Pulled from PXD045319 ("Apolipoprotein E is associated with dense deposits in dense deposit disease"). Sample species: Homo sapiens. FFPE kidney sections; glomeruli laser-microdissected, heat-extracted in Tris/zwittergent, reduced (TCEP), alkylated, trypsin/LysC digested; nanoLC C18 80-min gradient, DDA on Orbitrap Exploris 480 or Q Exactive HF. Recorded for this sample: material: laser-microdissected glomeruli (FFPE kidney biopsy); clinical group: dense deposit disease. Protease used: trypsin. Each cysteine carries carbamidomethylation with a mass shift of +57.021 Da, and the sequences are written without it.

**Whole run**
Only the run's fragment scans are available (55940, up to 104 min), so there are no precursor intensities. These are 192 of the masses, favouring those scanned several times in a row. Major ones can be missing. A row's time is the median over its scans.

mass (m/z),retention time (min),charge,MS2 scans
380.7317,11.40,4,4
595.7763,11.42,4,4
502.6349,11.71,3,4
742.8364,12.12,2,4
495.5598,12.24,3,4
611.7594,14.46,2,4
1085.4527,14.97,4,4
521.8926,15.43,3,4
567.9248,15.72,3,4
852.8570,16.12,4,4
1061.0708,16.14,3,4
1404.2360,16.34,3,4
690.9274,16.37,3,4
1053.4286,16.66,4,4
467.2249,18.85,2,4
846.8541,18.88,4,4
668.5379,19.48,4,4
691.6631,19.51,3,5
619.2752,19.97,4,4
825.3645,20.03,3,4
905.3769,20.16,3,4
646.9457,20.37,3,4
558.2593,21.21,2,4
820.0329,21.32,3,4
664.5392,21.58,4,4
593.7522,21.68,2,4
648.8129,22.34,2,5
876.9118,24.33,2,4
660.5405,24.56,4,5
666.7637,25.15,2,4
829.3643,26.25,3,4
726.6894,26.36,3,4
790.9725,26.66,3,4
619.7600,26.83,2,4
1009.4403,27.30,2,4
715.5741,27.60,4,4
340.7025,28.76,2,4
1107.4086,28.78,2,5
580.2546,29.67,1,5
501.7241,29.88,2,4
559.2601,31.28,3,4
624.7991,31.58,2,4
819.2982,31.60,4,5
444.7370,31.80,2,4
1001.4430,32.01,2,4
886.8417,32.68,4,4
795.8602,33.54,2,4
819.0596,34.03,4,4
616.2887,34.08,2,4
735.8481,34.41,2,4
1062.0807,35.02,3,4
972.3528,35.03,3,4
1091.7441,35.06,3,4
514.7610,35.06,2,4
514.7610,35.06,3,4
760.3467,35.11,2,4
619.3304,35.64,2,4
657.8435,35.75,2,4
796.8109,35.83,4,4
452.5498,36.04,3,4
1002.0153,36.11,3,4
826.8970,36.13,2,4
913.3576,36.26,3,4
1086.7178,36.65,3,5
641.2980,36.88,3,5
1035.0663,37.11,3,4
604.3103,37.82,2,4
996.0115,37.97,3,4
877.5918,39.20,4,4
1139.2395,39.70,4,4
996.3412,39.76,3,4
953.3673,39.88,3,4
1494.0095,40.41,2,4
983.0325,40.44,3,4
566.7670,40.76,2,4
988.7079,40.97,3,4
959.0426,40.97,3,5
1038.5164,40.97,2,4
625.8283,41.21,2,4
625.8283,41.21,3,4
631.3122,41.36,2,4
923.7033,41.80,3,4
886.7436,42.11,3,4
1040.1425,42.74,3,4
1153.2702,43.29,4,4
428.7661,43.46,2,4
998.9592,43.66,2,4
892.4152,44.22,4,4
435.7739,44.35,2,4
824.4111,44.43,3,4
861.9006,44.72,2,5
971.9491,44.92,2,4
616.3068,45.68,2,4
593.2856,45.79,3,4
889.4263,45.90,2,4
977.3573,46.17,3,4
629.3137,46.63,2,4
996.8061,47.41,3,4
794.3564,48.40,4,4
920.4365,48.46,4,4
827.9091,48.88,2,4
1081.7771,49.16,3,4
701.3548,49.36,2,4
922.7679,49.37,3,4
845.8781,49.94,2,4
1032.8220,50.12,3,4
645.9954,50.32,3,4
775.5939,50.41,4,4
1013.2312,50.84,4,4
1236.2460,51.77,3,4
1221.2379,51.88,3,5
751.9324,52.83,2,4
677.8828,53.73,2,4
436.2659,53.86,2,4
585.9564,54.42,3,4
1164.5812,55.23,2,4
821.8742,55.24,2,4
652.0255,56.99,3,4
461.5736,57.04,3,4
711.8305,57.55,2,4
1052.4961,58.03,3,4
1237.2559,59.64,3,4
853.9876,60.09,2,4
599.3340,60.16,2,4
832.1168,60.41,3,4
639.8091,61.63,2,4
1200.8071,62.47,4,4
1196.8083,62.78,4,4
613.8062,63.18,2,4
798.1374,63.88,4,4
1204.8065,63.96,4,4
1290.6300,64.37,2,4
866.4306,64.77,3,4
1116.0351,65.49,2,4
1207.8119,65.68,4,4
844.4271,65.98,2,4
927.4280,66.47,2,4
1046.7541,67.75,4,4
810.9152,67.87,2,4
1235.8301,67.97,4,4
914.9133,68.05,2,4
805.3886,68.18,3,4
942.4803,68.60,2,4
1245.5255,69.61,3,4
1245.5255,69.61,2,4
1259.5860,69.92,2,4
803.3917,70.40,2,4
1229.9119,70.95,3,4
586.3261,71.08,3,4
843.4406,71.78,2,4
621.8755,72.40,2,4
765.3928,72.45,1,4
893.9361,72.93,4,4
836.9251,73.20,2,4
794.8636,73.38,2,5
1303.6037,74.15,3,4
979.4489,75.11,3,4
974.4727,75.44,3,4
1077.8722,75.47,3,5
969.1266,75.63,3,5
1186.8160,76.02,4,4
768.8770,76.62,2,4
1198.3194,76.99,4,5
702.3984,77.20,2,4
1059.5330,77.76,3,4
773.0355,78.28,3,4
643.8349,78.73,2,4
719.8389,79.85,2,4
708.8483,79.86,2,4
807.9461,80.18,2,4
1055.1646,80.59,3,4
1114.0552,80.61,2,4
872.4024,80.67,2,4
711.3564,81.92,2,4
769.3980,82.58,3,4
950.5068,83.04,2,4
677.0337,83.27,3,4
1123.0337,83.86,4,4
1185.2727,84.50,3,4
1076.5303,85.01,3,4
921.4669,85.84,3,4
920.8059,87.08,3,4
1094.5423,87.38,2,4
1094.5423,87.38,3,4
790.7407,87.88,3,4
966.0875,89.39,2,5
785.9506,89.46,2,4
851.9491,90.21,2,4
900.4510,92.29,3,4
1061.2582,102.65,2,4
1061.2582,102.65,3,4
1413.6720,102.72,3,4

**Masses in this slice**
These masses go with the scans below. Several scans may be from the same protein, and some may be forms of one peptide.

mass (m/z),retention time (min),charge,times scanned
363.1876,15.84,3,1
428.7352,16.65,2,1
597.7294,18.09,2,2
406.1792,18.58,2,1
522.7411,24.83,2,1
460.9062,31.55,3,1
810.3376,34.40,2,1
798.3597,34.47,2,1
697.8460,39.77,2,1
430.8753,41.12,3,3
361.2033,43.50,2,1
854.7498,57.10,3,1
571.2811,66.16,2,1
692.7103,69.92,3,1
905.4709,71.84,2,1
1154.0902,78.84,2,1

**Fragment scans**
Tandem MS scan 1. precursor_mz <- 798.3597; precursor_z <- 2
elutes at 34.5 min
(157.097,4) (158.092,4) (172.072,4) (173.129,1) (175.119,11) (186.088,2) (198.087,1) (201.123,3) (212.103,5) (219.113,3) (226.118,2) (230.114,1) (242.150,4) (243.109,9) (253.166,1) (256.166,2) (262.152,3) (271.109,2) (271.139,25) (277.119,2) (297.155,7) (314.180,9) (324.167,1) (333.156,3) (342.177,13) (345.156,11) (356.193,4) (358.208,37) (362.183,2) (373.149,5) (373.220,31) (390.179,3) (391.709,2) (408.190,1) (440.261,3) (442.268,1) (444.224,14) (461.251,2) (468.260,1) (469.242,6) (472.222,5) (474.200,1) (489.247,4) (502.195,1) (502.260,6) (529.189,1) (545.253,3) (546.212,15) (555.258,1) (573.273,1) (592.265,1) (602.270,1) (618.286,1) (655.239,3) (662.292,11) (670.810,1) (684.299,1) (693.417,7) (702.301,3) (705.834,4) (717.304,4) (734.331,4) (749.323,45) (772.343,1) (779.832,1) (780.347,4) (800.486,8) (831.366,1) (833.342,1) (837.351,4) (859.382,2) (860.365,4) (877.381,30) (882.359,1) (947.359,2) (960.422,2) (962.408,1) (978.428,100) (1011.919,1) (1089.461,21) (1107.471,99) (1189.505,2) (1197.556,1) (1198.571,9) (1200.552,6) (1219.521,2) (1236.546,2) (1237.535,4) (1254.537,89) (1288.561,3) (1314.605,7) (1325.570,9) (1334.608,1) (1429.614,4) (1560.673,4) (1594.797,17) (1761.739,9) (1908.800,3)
Candidate: VGNAFETQSCEPTR
Est. probability: 0.99
Source protein: Complement component C7 (C7, P10643)
Fragment assignments:
| m/z | ion |
|---|---|
| 175.119 | y1 |
| 373.220 | y3 |
| 502.260 | y4 |
| 662.292 | y5 |
| 749.323 | y6 |
| 877.381 | y7 |
| 978.428 | y8 |
| 1107.471 | y9 |
| 1254.537 | y10 |
| 1325.570 | y11 |
| 157.097 | b2 |
| 271.139 | b3 |
| 342.177 | b4 |
| 489.247 | b5 |
| 618.286 | b6 |
| 158.092 | y1-NH3 |
| 356.193 | y3-NH3 |
| 960.422 | y8-H2O |
| 1089.461 | y9-H2O |
| 324.167 | b4-H2O |
| 472.222 | b5-NH3 |
| 702.301 | b7-NH3 |
| 314.180 | a4 |
| 461.251 | a5 |
| 172.072 | GN internal |
| 186.088 | NA internal |
| 212.103 | TQ-H2O internal |
| 219.113 | AF internal |
| 230.114 | TQ internal |
| 243.109 | GNA internal |
| 277.119 | FE internal |
| 333.156 | NAF internal |
| 390.179 | GNAF internal |

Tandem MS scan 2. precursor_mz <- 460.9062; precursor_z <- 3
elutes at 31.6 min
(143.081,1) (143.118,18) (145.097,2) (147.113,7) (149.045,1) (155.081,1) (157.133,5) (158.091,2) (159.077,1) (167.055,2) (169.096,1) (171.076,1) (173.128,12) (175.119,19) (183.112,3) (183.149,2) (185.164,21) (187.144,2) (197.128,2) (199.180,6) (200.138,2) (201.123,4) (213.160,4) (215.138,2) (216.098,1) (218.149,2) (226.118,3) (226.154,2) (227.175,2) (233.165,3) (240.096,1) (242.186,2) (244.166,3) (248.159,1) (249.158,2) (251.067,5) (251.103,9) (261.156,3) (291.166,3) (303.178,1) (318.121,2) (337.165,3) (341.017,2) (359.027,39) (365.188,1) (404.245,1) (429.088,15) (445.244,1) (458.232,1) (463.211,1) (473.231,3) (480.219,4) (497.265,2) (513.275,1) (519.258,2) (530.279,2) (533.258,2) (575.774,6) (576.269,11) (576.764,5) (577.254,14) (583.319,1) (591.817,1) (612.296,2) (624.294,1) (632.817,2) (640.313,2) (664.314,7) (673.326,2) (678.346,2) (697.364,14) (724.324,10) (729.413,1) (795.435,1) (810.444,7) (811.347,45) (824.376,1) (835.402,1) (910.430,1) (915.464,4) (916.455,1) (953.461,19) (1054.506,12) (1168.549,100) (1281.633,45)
Candidate: VINTK(me)SFGGQCR
Est. probability: 0.90
Source protein: Complement component C7 (C7, P10643)
Fragment assignments:
| m/z | ion |
|---|---|
| 175.119 | y1 |
| 463.211 | y3 |
| 577.254 | y5 |
| 724.324 | y6 |
| 811.347 | y7 |
| 953.461 | y8 |
| 1054.506 | y9 |
| 1168.549 | y10 |
| 1281.633 | y11 |
| 213.160 | b2 |
| 158.091 | y1-NH3 |
| 318.121 | y2-NH3 |
| 575.774 | y10-H2O^2 |
| 576.269 | y10-NH3^2 |
| 185.164 | a2 |
| 216.098 | NT internal |
| 226.154 | TK(me)-H2O internal |
| 244.166 | TK(me) internal |

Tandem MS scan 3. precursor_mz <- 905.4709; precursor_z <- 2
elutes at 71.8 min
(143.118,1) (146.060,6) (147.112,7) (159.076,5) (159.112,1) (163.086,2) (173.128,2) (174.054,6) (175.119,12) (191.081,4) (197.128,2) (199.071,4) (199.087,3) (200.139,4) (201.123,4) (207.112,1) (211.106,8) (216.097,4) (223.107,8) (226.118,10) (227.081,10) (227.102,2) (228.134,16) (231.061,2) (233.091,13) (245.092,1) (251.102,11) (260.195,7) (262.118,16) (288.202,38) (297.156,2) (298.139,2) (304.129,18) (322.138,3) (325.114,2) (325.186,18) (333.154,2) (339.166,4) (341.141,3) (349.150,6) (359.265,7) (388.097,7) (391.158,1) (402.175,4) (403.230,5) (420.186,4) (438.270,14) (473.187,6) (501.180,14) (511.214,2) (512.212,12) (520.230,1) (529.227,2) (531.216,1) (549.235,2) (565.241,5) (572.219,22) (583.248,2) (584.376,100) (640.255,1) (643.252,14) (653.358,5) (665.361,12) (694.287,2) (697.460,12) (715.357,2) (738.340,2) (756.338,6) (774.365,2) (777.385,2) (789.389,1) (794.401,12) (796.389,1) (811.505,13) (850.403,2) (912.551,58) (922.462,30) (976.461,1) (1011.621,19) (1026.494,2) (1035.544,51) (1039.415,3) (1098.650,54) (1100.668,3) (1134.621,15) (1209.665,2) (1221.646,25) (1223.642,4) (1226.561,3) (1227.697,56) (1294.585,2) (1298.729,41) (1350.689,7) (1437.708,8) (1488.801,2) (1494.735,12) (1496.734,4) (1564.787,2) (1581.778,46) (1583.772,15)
Candidate: YSAW(kyn)AESVTNLPQVIK
Est. probability: 0.90
Source protein: Complement component C7 (C7, P10643)
Fragment assignments:
| m/z | ion |
|---|---|
| 147.112 | y1 |
| 260.195 | y2 |
| 359.265 | y3 |
| 584.376 | y5 |
| 697.460 | y6 |
| 811.505 | y7 |
| 912.551 | y8 |
| 1011.621 | y9 |
| 1098.650 | y10 |
| 1227.697 | y11 |
| 1298.729 | y12 |
| 1488.801 | y13 |
| 251.102 | b2 |
| 322.138 | b3 |
| 512.212 | b4 |
| 583.248 | b5 |
| 1226.561 | b11 |
| 1209.665 | y11-H2O |
| 233.091 | b2-H2O |
| 304.129 | b3-H2O |
| 565.241 | b5-H2O |
| 694.287 | b6-H2O |
| 223.107 | a2 |
| 159.076 | SA internal |
| 173.128 | VT-CO internal |
| 200.139 | NL-CO internal |
| 201.123 | VT internal |
| 216.097 | TN internal |
| 226.118 | PQ internal |
| 228.134 | NL internal |
| 262.118 | AW(kyn) internal |
| 325.186 | NLP internal |
| 333.154 | AW(kyn)A internal |
| 349.150 | SAW(kyn) internal |
| 391.158 | W(kyn)AE internal |
| 420.186 | SAW(kyn)A internal |
| 438.270 | LPQV internal |

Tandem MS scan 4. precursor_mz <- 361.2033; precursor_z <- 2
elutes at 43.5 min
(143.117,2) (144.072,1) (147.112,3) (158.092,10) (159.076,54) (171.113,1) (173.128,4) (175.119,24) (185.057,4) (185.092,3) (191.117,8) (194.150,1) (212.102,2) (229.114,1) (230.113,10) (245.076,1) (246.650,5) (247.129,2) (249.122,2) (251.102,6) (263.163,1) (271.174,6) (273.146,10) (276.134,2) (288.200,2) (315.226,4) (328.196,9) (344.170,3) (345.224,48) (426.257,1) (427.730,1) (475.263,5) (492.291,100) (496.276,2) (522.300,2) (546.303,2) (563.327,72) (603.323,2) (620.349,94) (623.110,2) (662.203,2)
Candidate: TGAFGLR
Est. probability: 0.99
Source protein: Laminin subunit beta-2 (LAMB2, P55268)
Fragment assignments:
| m/z | ion |
|---|---|
| 175.119 | y1 |
| 288.200 | y2 |
| 345.224 | y3 |
| 492.291 | y4 |
| 246.650 | y4^2 |
| 563.327 | y5 |
| 620.349 | y6 |
| 159.076 | b2 |
| 230.113 | b3 |
| 158.092 | y1-NH3 |
| 271.174 | y2-NH3 |
| 328.196 | y3-NH3 |
| 475.263 | y4-NH3 |
| 546.303 | y5-NH3 |
| 603.323 | y6-NH3 |
| 212.102 | b3-H2O |
| 143.117 | GL-CO internal |
| 171.113 | GL internal |
| 276.134 | GAF internal |

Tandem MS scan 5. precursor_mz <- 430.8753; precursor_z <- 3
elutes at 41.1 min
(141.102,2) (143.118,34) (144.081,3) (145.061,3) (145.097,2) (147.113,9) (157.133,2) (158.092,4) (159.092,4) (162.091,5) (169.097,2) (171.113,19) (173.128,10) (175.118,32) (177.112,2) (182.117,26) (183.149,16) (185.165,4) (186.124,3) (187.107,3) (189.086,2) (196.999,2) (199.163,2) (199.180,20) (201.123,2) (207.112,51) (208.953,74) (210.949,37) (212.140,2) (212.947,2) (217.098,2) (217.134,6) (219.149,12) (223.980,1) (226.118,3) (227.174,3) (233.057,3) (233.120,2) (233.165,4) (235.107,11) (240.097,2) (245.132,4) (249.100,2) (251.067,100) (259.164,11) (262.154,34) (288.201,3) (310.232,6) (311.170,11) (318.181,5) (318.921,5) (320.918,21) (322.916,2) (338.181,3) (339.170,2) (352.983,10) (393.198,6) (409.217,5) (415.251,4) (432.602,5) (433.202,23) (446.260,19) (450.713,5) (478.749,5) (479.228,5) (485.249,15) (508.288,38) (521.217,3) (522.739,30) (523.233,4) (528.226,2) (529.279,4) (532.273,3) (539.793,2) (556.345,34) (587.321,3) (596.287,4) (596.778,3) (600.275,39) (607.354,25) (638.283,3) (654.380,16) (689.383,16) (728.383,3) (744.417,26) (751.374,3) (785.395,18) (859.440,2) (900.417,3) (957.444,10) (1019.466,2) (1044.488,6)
Candidate: VFSGDGKDFYR
Est. probability: 0.99
Source protein: Complement component C7 (C7, P10643)
Fragment assignments:
| m/z | ion |
|---|---|
| 175.118 | y1 |
| 338.181 | y2 |
| 485.249 | y3 |
| 600.275 | y4 |
| 728.383 | y5 |
| 785.395 | y6 |
| 393.198 | y6^2 |
| 900.417 | y7 |
| 450.713 | y7^2 |
| 957.444 | y8 |
| 479.228 | y8^2 |
| 1044.488 | y9 |
| 522.739 | y9^2 |
| 158.092 | y1-NH3 |
| 219.149 | a2 |

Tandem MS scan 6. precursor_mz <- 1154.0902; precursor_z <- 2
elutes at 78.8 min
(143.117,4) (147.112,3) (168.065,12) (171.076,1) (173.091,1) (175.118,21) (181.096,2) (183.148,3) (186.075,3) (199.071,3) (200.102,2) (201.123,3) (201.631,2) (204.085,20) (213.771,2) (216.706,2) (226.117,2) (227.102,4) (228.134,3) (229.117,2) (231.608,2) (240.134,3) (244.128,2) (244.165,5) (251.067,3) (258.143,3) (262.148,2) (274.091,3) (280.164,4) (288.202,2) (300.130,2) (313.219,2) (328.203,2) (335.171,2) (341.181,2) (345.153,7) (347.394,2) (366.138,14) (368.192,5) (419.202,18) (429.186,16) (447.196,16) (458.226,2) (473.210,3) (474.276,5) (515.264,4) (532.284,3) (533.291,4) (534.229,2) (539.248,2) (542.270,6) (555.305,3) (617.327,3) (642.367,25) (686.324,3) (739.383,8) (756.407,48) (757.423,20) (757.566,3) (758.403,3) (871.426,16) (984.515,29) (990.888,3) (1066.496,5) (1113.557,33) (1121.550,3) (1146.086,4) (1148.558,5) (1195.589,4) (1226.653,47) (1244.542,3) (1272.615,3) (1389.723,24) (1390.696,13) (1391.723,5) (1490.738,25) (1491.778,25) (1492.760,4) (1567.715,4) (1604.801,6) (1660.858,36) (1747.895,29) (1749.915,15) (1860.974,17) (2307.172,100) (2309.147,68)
Candidate: no peptide assigned

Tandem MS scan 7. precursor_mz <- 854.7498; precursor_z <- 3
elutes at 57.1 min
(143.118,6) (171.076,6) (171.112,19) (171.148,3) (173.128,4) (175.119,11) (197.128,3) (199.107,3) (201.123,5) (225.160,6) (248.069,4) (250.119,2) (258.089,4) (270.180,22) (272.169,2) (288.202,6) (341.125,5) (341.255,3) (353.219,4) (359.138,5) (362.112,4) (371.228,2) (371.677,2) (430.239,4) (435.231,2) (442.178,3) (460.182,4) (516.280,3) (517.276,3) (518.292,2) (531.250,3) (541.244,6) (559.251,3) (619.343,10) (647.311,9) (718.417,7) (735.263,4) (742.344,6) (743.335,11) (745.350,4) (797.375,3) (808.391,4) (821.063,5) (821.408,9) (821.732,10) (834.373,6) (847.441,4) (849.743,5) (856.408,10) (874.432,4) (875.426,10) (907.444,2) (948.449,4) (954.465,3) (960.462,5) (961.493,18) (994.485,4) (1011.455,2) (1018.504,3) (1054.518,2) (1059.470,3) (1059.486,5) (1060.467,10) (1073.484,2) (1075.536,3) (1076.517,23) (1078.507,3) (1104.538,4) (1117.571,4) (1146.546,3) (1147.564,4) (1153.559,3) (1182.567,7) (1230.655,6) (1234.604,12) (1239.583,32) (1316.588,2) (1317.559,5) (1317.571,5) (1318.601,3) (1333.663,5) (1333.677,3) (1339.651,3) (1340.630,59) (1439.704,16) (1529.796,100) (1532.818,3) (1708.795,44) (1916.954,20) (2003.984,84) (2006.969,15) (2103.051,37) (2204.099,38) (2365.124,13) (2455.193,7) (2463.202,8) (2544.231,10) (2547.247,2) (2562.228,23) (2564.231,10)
Candidate: TPCTVSCNIPVVSGK(me)ECEEIIR
Est. probability: 0.85
Source protein: Fibrinogen beta chain (FGB, P02675)
Fragment assignments:
| m/z | ion |
|---|---|
| 175.119 | y1 |
| 288.202 | y2 |
| 948.449 | y7 |
| 1147.564 | y9 |
| 1234.604 | y10 |
| 1333.677 | y11 |
| 1529.796 | y13 |
| 1916.954 | y16 |
| 2003.984 | y17 |
| 2103.051 | y18 |
| 2204.099 | y19 |
| 1182.567 | y20^2 |
| 821.063 | y21^3 |
| 199.107 | b2 |
| 359.138 | b3 |
| 460.182 | b4 |
| 559.251 | b5 |
| 341.125 | b3-H2O |
| 442.178 | b4-H2O |
| 541.244 | b5-H2O |
| 171.112 | a2 |
| 2562.228 | p |
| 362.112 | SCN internal |

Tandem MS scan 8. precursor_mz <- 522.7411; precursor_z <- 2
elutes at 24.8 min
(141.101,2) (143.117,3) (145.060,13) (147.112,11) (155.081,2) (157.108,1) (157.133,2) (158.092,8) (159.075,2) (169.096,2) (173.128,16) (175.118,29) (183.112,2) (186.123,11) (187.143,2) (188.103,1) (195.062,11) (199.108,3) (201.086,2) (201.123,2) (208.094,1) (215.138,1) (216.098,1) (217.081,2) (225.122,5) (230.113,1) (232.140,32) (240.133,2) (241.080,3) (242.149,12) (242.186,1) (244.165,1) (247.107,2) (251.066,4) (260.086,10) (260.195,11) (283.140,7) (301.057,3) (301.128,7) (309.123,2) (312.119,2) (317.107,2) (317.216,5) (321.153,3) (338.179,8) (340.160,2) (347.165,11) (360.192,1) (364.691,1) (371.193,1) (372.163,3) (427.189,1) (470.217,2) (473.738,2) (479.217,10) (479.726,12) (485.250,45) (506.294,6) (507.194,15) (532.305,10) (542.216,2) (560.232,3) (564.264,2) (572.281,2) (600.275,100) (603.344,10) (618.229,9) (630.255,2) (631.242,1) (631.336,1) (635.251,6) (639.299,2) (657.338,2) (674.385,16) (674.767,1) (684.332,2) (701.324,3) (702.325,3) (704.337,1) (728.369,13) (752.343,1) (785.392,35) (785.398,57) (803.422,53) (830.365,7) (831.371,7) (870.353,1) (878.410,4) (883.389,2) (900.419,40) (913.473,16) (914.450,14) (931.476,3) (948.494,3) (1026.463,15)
Against scan 5, this peptide measures about 246.14 Da lighter. The peaks in common include that scan's y1, y2, y3, y4, y5, y6, y7 and y8^2.
Candidate: SGDGKDFYR
Est. probability: 0.99
Source protein: Complement component C7 (C7, P10643)
Fragment assignments:
| m/z | ion |
|---|---|
| 175.118 | y1 |
| 338.179 | y2 |
| 485.250 | y3 |
| 600.275 | y4 |
| 728.369 | y5 |
| 364.691 | y5^2 |
| 785.392 | y6 |
| 900.419 | y7 |
| 479.217 | y8^2 |
| 145.060 | b2 |
| 260.086 | b3 |
| 317.107 | b4 |
| 560.232 | b6 |
| 870.353 | b8 |
| 157.108 | y1-H2O |
| 158.092 | y1-NH3 |
| 321.153 | y2-NH3 |
| 883.389 | y7-NH3 |
| 470.217 | y8-H2O^2 |
| 427.189 | b5-H2O |
| 542.216 | b6-H2O |
| 186.123 | GK internal |

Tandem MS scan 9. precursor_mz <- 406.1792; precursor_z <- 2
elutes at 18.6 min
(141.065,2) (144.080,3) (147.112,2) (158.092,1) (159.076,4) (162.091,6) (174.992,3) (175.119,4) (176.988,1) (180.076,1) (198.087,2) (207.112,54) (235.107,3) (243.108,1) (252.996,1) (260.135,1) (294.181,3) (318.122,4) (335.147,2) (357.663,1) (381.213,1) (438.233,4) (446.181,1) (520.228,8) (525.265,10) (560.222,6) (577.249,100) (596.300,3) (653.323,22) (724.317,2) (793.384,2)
Relative to scan 2, the neutral mass is about 569.35 Da lighter. Recurring here: scan 2's y1, y5 and y6.
Candidate: SFGGQCR
Est. probability: 0.99
Source protein: Complement component C7 (C7, P10643)
Fragment assignments:
| m/z | ion |
|---|---|
| 175.119 | y1 |
| 335.147 | y2 |
| 520.228 | y4 |
| 577.249 | y5 |
| 724.317 | y6 |
| 235.107 | b2 |
| 158.092 | y1-NH3 |
| 318.122 | y2-NH3 |
| 446.181 | y3-NH3 |
| 560.222 | y5-NH3 |
| 207.112 | a2 |
| 243.108 | GGQ internal |

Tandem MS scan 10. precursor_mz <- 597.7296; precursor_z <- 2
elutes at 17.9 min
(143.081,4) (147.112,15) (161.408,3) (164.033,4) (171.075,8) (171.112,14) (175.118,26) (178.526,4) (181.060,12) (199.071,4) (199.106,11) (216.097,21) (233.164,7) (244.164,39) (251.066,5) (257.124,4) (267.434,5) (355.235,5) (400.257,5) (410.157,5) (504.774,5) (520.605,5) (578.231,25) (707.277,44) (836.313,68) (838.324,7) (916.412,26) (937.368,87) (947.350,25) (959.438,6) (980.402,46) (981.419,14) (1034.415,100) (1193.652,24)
Candidate: CPTEEGCGER
Est. probability: 0.99
Source protein: Complement component C7 (C7, P10643)
Fragment assignments:
| m/z | ion |
|---|---|
| 175.118 | y1 |
| 578.231 | y5 |
| 707.277 | y6 |
| 836.313 | y7 |
| 937.368 | y8 |
| 1034.415 | y9 |
| 410.157 | y7-NH3^2 |
| 171.112 | PT-CO internal |
| 199.106 | PT internal |

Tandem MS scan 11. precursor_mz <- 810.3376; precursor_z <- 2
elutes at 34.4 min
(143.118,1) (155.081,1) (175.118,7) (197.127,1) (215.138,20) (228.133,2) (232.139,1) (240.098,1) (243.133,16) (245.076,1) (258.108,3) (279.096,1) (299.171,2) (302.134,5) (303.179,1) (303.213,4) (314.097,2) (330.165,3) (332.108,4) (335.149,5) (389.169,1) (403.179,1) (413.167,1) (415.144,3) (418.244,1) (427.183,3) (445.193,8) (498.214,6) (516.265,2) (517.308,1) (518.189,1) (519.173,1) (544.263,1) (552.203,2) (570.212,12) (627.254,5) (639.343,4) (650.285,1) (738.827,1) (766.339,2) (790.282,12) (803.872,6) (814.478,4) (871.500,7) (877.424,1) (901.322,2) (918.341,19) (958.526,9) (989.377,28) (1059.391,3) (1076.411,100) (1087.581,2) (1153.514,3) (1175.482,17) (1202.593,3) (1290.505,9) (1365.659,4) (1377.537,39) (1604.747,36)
Candidate: LESDVSAQM(diox)EYCR
Est. probability: 0.90
Source protein: Fibrinogen beta chain (FGB, P02675)
Fragment assignments:
| m/z | ion |
|---|---|
| 175.118 | y1 |
| 335.149 | y2 |
| 498.214 | y3 |
| 627.254 | y4 |
| 790.282 | y5 |
| 918.341 | y6 |
| 989.377 | y7 |
| 1076.411 | y8 |
| 1175.482 | y9 |
| 1290.505 | y10 |
| 1377.537 | y11 |
| 243.133 | b2 |
| 330.165 | b3 |
| 445.193 | b4 |
| 544.263 | b5 |
| 901.322 | y6-NH3 |
| 1059.391 | y8-NH3 |
| 427.183 | b4-H2O |
| 215.138 | a2 |
| 516.265 | a5 |
| 302.134 | SDV internal |
| 314.097 | ESD-H2O internal |
| 332.108 | ESD internal |

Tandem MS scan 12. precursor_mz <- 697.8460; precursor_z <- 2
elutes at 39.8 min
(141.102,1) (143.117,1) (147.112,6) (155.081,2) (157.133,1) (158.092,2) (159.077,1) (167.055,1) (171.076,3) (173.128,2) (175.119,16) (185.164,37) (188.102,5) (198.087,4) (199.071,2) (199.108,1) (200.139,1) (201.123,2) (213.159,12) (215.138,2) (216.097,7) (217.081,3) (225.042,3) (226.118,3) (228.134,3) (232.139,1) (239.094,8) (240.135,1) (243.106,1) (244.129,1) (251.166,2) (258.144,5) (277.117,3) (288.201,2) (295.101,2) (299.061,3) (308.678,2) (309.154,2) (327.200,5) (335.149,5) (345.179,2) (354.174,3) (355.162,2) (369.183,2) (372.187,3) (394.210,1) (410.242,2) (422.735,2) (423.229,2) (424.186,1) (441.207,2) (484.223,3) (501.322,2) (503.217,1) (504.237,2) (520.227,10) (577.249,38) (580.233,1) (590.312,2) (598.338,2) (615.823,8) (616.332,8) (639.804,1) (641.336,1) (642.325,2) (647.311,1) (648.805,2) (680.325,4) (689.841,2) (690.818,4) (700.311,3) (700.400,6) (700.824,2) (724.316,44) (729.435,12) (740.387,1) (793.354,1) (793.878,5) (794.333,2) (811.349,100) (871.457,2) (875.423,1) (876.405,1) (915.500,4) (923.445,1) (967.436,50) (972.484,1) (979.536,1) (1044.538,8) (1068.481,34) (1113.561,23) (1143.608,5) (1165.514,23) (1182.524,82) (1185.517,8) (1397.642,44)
Compared with scan 2, this peptide measures about 13.98 Da heavier. Shared peaks include scan 2's b2, y1, y5, y6 and y7. Moved by the same mass: scan 2's y8 to 967.436, y9 to 1068.481, y10 to 1182.524.
Candidate: VINTK(fo)SFGGQCR
Est. probability: 0.90
Source protein: Complement component C7 (C7, P10643)
Fragment assignments:
| m/z | ion |
|---|---|
| 175.119 | y1 |
| 335.149 | y2 |
| 520.227 | y4 |
| 577.249 | y5 |
| 724.316 | y6 |
| 811.349 | y7 |
| 967.436 | y8 |
| 484.223 | y8^2 |
| 1068.481 | y9 |
| 1182.524 | y10 |
| 213.159 | b2 |
| 327.200 | b3 |
| 158.092 | y1-NH3 |
| 410.242 | b4-H2O |
| 185.164 | a2 |
| 188.102 | NT-CO internal |
| 198.087 | NT-H2O internal |
| 200.139 | IN-CO internal |
| 216.097 | NT internal |
| 226.118 | K(fo)S-H2O internal |
| 228.134 | IN internal |
| 240.135 | TK(fo)-H2O internal |
| 243.106 | GGQ internal |
| 244.129 | K(fo)S internal |
| 258.144 | TK(fo) internal |
| 354.174 | NTK(fo)-H2O internal |
| 372.187 | NTK(fo) internal |

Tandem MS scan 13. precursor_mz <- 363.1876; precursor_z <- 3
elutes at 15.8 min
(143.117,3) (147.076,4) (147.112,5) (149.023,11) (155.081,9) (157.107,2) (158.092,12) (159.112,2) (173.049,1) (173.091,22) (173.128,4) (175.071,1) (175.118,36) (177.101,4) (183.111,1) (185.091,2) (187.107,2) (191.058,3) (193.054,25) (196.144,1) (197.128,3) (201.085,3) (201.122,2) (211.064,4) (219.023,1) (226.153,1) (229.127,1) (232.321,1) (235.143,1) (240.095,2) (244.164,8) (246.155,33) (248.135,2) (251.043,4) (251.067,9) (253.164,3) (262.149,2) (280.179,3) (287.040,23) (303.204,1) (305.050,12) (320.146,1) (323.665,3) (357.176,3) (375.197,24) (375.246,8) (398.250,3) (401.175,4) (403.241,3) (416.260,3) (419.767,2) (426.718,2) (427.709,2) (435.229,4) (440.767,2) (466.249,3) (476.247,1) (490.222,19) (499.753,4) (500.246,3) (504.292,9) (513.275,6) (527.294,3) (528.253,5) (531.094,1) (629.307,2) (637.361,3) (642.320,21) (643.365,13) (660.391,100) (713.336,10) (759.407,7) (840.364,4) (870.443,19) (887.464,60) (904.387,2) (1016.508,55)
Candidate: AEQLRDEAR
Est. probability: 0.99
Source protein: Laminin subunit beta-2 (LAMB2, P55268)
Fragment assignments:
| m/z | ion |
|---|---|
| 175.118 | y1 |
| 246.155 | y2 |
| 375.197 | y3 |
| 490.222 | y4 |
| 323.665 | y5^2 |
| 759.407 | y6 |
| 887.464 | y7 |
| 1016.508 | y8 |
| 201.085 | b2 |
| 157.107 | y1-H2O |
| 158.092 | y1-NH3 |
| 229.127 | y2-NH3 |
| 870.443 | y7-NH3 |
| 435.229 | y7-H2O^2 |
| 499.753 | y8-H2O^2 |
| 500.246 | y8-NH3^2 |
| 173.091 | a2 |
| 398.250 | QLR internal |
| 401.175 | RDE internal |
| 513.275 | QLRD internal |
| 527.294 | EQLR internal |

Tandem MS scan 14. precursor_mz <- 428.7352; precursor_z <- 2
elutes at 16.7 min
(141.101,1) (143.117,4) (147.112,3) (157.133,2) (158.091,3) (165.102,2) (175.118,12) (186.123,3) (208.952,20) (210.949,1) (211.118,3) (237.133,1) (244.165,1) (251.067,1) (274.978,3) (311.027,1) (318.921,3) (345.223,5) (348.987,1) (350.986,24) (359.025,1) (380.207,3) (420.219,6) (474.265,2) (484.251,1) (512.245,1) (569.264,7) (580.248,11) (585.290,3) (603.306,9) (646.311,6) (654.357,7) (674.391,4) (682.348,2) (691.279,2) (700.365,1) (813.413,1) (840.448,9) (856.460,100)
Candidate: RPEELGR
Est. probability: 0.95
Source protein: Inhibin beta B chain (INHBB, P09529)
Fragment assignments:
| m/z | ion |
|---|---|
| 175.118 | y1 |
| 345.223 | y3 |
| 474.265 | y4 |
| 603.306 | y5 |
| 700.365 | y6 |
| 512.245 | b4 |
| 682.348 | b6 |
| 158.091 | y1-NH3 |
| 585.290 | y5-H2O |
| 237.133 | b2-NH3 |
| 484.251 | a4 |
| 654.357 | a6 |
| 420.219 | p-NH3^2 |
| 856.460 | p |

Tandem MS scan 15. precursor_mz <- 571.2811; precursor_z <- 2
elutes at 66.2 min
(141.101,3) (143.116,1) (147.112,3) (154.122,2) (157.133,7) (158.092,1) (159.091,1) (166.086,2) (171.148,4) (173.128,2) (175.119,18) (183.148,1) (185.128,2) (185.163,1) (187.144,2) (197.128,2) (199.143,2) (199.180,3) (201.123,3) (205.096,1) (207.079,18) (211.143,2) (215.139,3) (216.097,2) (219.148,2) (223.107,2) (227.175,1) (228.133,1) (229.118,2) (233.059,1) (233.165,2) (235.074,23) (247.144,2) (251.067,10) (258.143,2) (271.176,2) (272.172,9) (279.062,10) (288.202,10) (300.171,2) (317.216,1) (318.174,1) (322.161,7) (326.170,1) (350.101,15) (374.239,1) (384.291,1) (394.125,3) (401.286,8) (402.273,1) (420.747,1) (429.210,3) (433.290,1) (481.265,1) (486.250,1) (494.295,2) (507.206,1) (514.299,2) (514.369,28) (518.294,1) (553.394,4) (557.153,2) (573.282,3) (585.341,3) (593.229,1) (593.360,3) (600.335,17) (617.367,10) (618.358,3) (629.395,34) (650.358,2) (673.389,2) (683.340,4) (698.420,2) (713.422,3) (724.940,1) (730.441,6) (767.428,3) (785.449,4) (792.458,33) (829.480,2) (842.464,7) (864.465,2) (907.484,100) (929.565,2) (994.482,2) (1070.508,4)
Candidate: AM(diox)DYDLLLR
Est. probability: 0.90
Source protein: Laminin subunit beta-2 (LAMB2, P55268)
Fragment assignments:
| m/z | ion |
|---|---|
| 175.119 | y1 |
| 288.202 | y2 |
| 401.286 | y3 |
| 514.369 | y4 |
| 629.395 | y5 |
| 792.458 | y6 |
| 907.484 | y7 |
| 1070.508 | y8 |
| 235.074 | b2 |
| 350.101 | b3 |
| 158.092 | y1-NH3 |
| 271.176 | y2-NH3 |
| 207.079 | a2 |
| 199.180 | LL-CO internal |
| 201.123 | DL-CO internal |
| 227.175 | LL internal |
| 229.118 | DL internal |
| 251.067 | M(diox)D-CO internal |
| 279.062 | M(diox)D internal |
| 394.125 | DYD internal |
| 507.206 | DYDL internal |
| 557.153 | M(diox)DYD internal |

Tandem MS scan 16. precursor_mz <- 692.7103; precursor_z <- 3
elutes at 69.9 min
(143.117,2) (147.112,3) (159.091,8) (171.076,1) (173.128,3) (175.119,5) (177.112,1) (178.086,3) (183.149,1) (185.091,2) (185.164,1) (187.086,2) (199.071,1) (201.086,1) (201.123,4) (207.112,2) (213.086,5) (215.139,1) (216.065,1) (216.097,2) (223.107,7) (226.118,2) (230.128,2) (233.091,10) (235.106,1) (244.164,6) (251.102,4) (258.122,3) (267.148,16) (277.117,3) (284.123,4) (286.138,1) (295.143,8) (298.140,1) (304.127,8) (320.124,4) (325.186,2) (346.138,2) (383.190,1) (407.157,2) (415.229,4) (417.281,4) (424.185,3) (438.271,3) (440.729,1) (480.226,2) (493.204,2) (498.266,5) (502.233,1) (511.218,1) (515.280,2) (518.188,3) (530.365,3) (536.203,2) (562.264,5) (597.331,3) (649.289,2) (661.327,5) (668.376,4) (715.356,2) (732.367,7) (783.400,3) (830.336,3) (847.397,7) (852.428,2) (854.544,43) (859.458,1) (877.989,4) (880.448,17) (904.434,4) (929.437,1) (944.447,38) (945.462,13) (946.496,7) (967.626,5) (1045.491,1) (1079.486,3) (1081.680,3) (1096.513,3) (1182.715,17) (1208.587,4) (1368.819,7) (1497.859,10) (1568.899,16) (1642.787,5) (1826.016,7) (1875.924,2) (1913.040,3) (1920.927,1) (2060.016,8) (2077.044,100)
Candidate: YSAWAESVTNLPQVIK(me)QK
Est. probability: 0.80
Lower-ranked matches: YSAWAESVTNLPQVIKQK(me), probability 0.05
Positional isomers that this scan does not fully resolve.
Source protein: Complement component C7 (C7, P10643)
Fragment assignments for the leading candidate:
| m/z | ion |
|---|---|
| 147.112 | y1 |
| 417.281 | y3 |
| 530.365 | y4 |
| 854.544 | y7 |
| 967.626 | y8 |
| 1081.680 | y9 |
| 1182.715 | y10 |
| 1368.819 | y12 |
| 1497.859 | y13 |
| 1568.899 | y14 |
| 877.989 | y15^2 |
| 1826.016 | y16 |
| 1913.040 | y17 |
| 251.102 | b2 |
| 233.091 | b2-H2O |
| 304.127 | b3-H2O |
| 223.107 | a2 |
| 325.186 | NLP internal |
| 438.271 | LPQV internal |
| 159.091 | W immonium |

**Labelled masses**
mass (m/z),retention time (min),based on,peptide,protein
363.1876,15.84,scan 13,AEQLRDEAR,LAMB2
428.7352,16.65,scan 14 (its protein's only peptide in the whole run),RPEELGR,INHBB (rests on one peptide)
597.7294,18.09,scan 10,CPTEEGCGER,C7
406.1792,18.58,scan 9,SFGGQCR,C7
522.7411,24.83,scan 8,SGDGKDFYR,C7
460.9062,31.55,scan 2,VINTK(me)SFGGQCR,C7
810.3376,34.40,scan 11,LESDVSAQM(diox)EYCR,FGB
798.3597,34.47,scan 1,VGNAFETQSCEPTR,C7
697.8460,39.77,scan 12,VINTK(fo)SFGGQCR,C7
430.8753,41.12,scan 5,VFSGDGKDFYR,C7
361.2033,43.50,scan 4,TGAFGLR,LAMB2
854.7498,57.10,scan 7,TPCTVSCNIPVVSGK(me)ECEEIIR,FGB
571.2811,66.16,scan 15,AM(diox)DYDLLLR,LAMB2
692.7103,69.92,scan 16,YSAWAESVTNLPQVIK(me)QK (site uncertain),C7
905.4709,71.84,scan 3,YSAW(kyn)AESVTNLPQVIK,C7
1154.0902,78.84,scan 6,unlabelled,-

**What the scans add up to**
- Scans 1, 2, 3, 5, 8, 9, 10, 12 and 16: 8 peptides of Complement component C7 (C7, P10643). These scans cover residues 64-77, 79-88, 155-166, 168-178 and 403-420 of its 843 residues.
- Scans 4, 13 and 15: 3 peptides of Laminin subunit beta-2 (LAMB2, P55268). These scans cover residues 618-626, 854-860 and 1731-1739 of its 1798 residues.
- Scans 7 and 11: 2 peptides of Fibrinogen beta chain (FGB, P02675). These scans cover residues 212-246 of its 491 residues.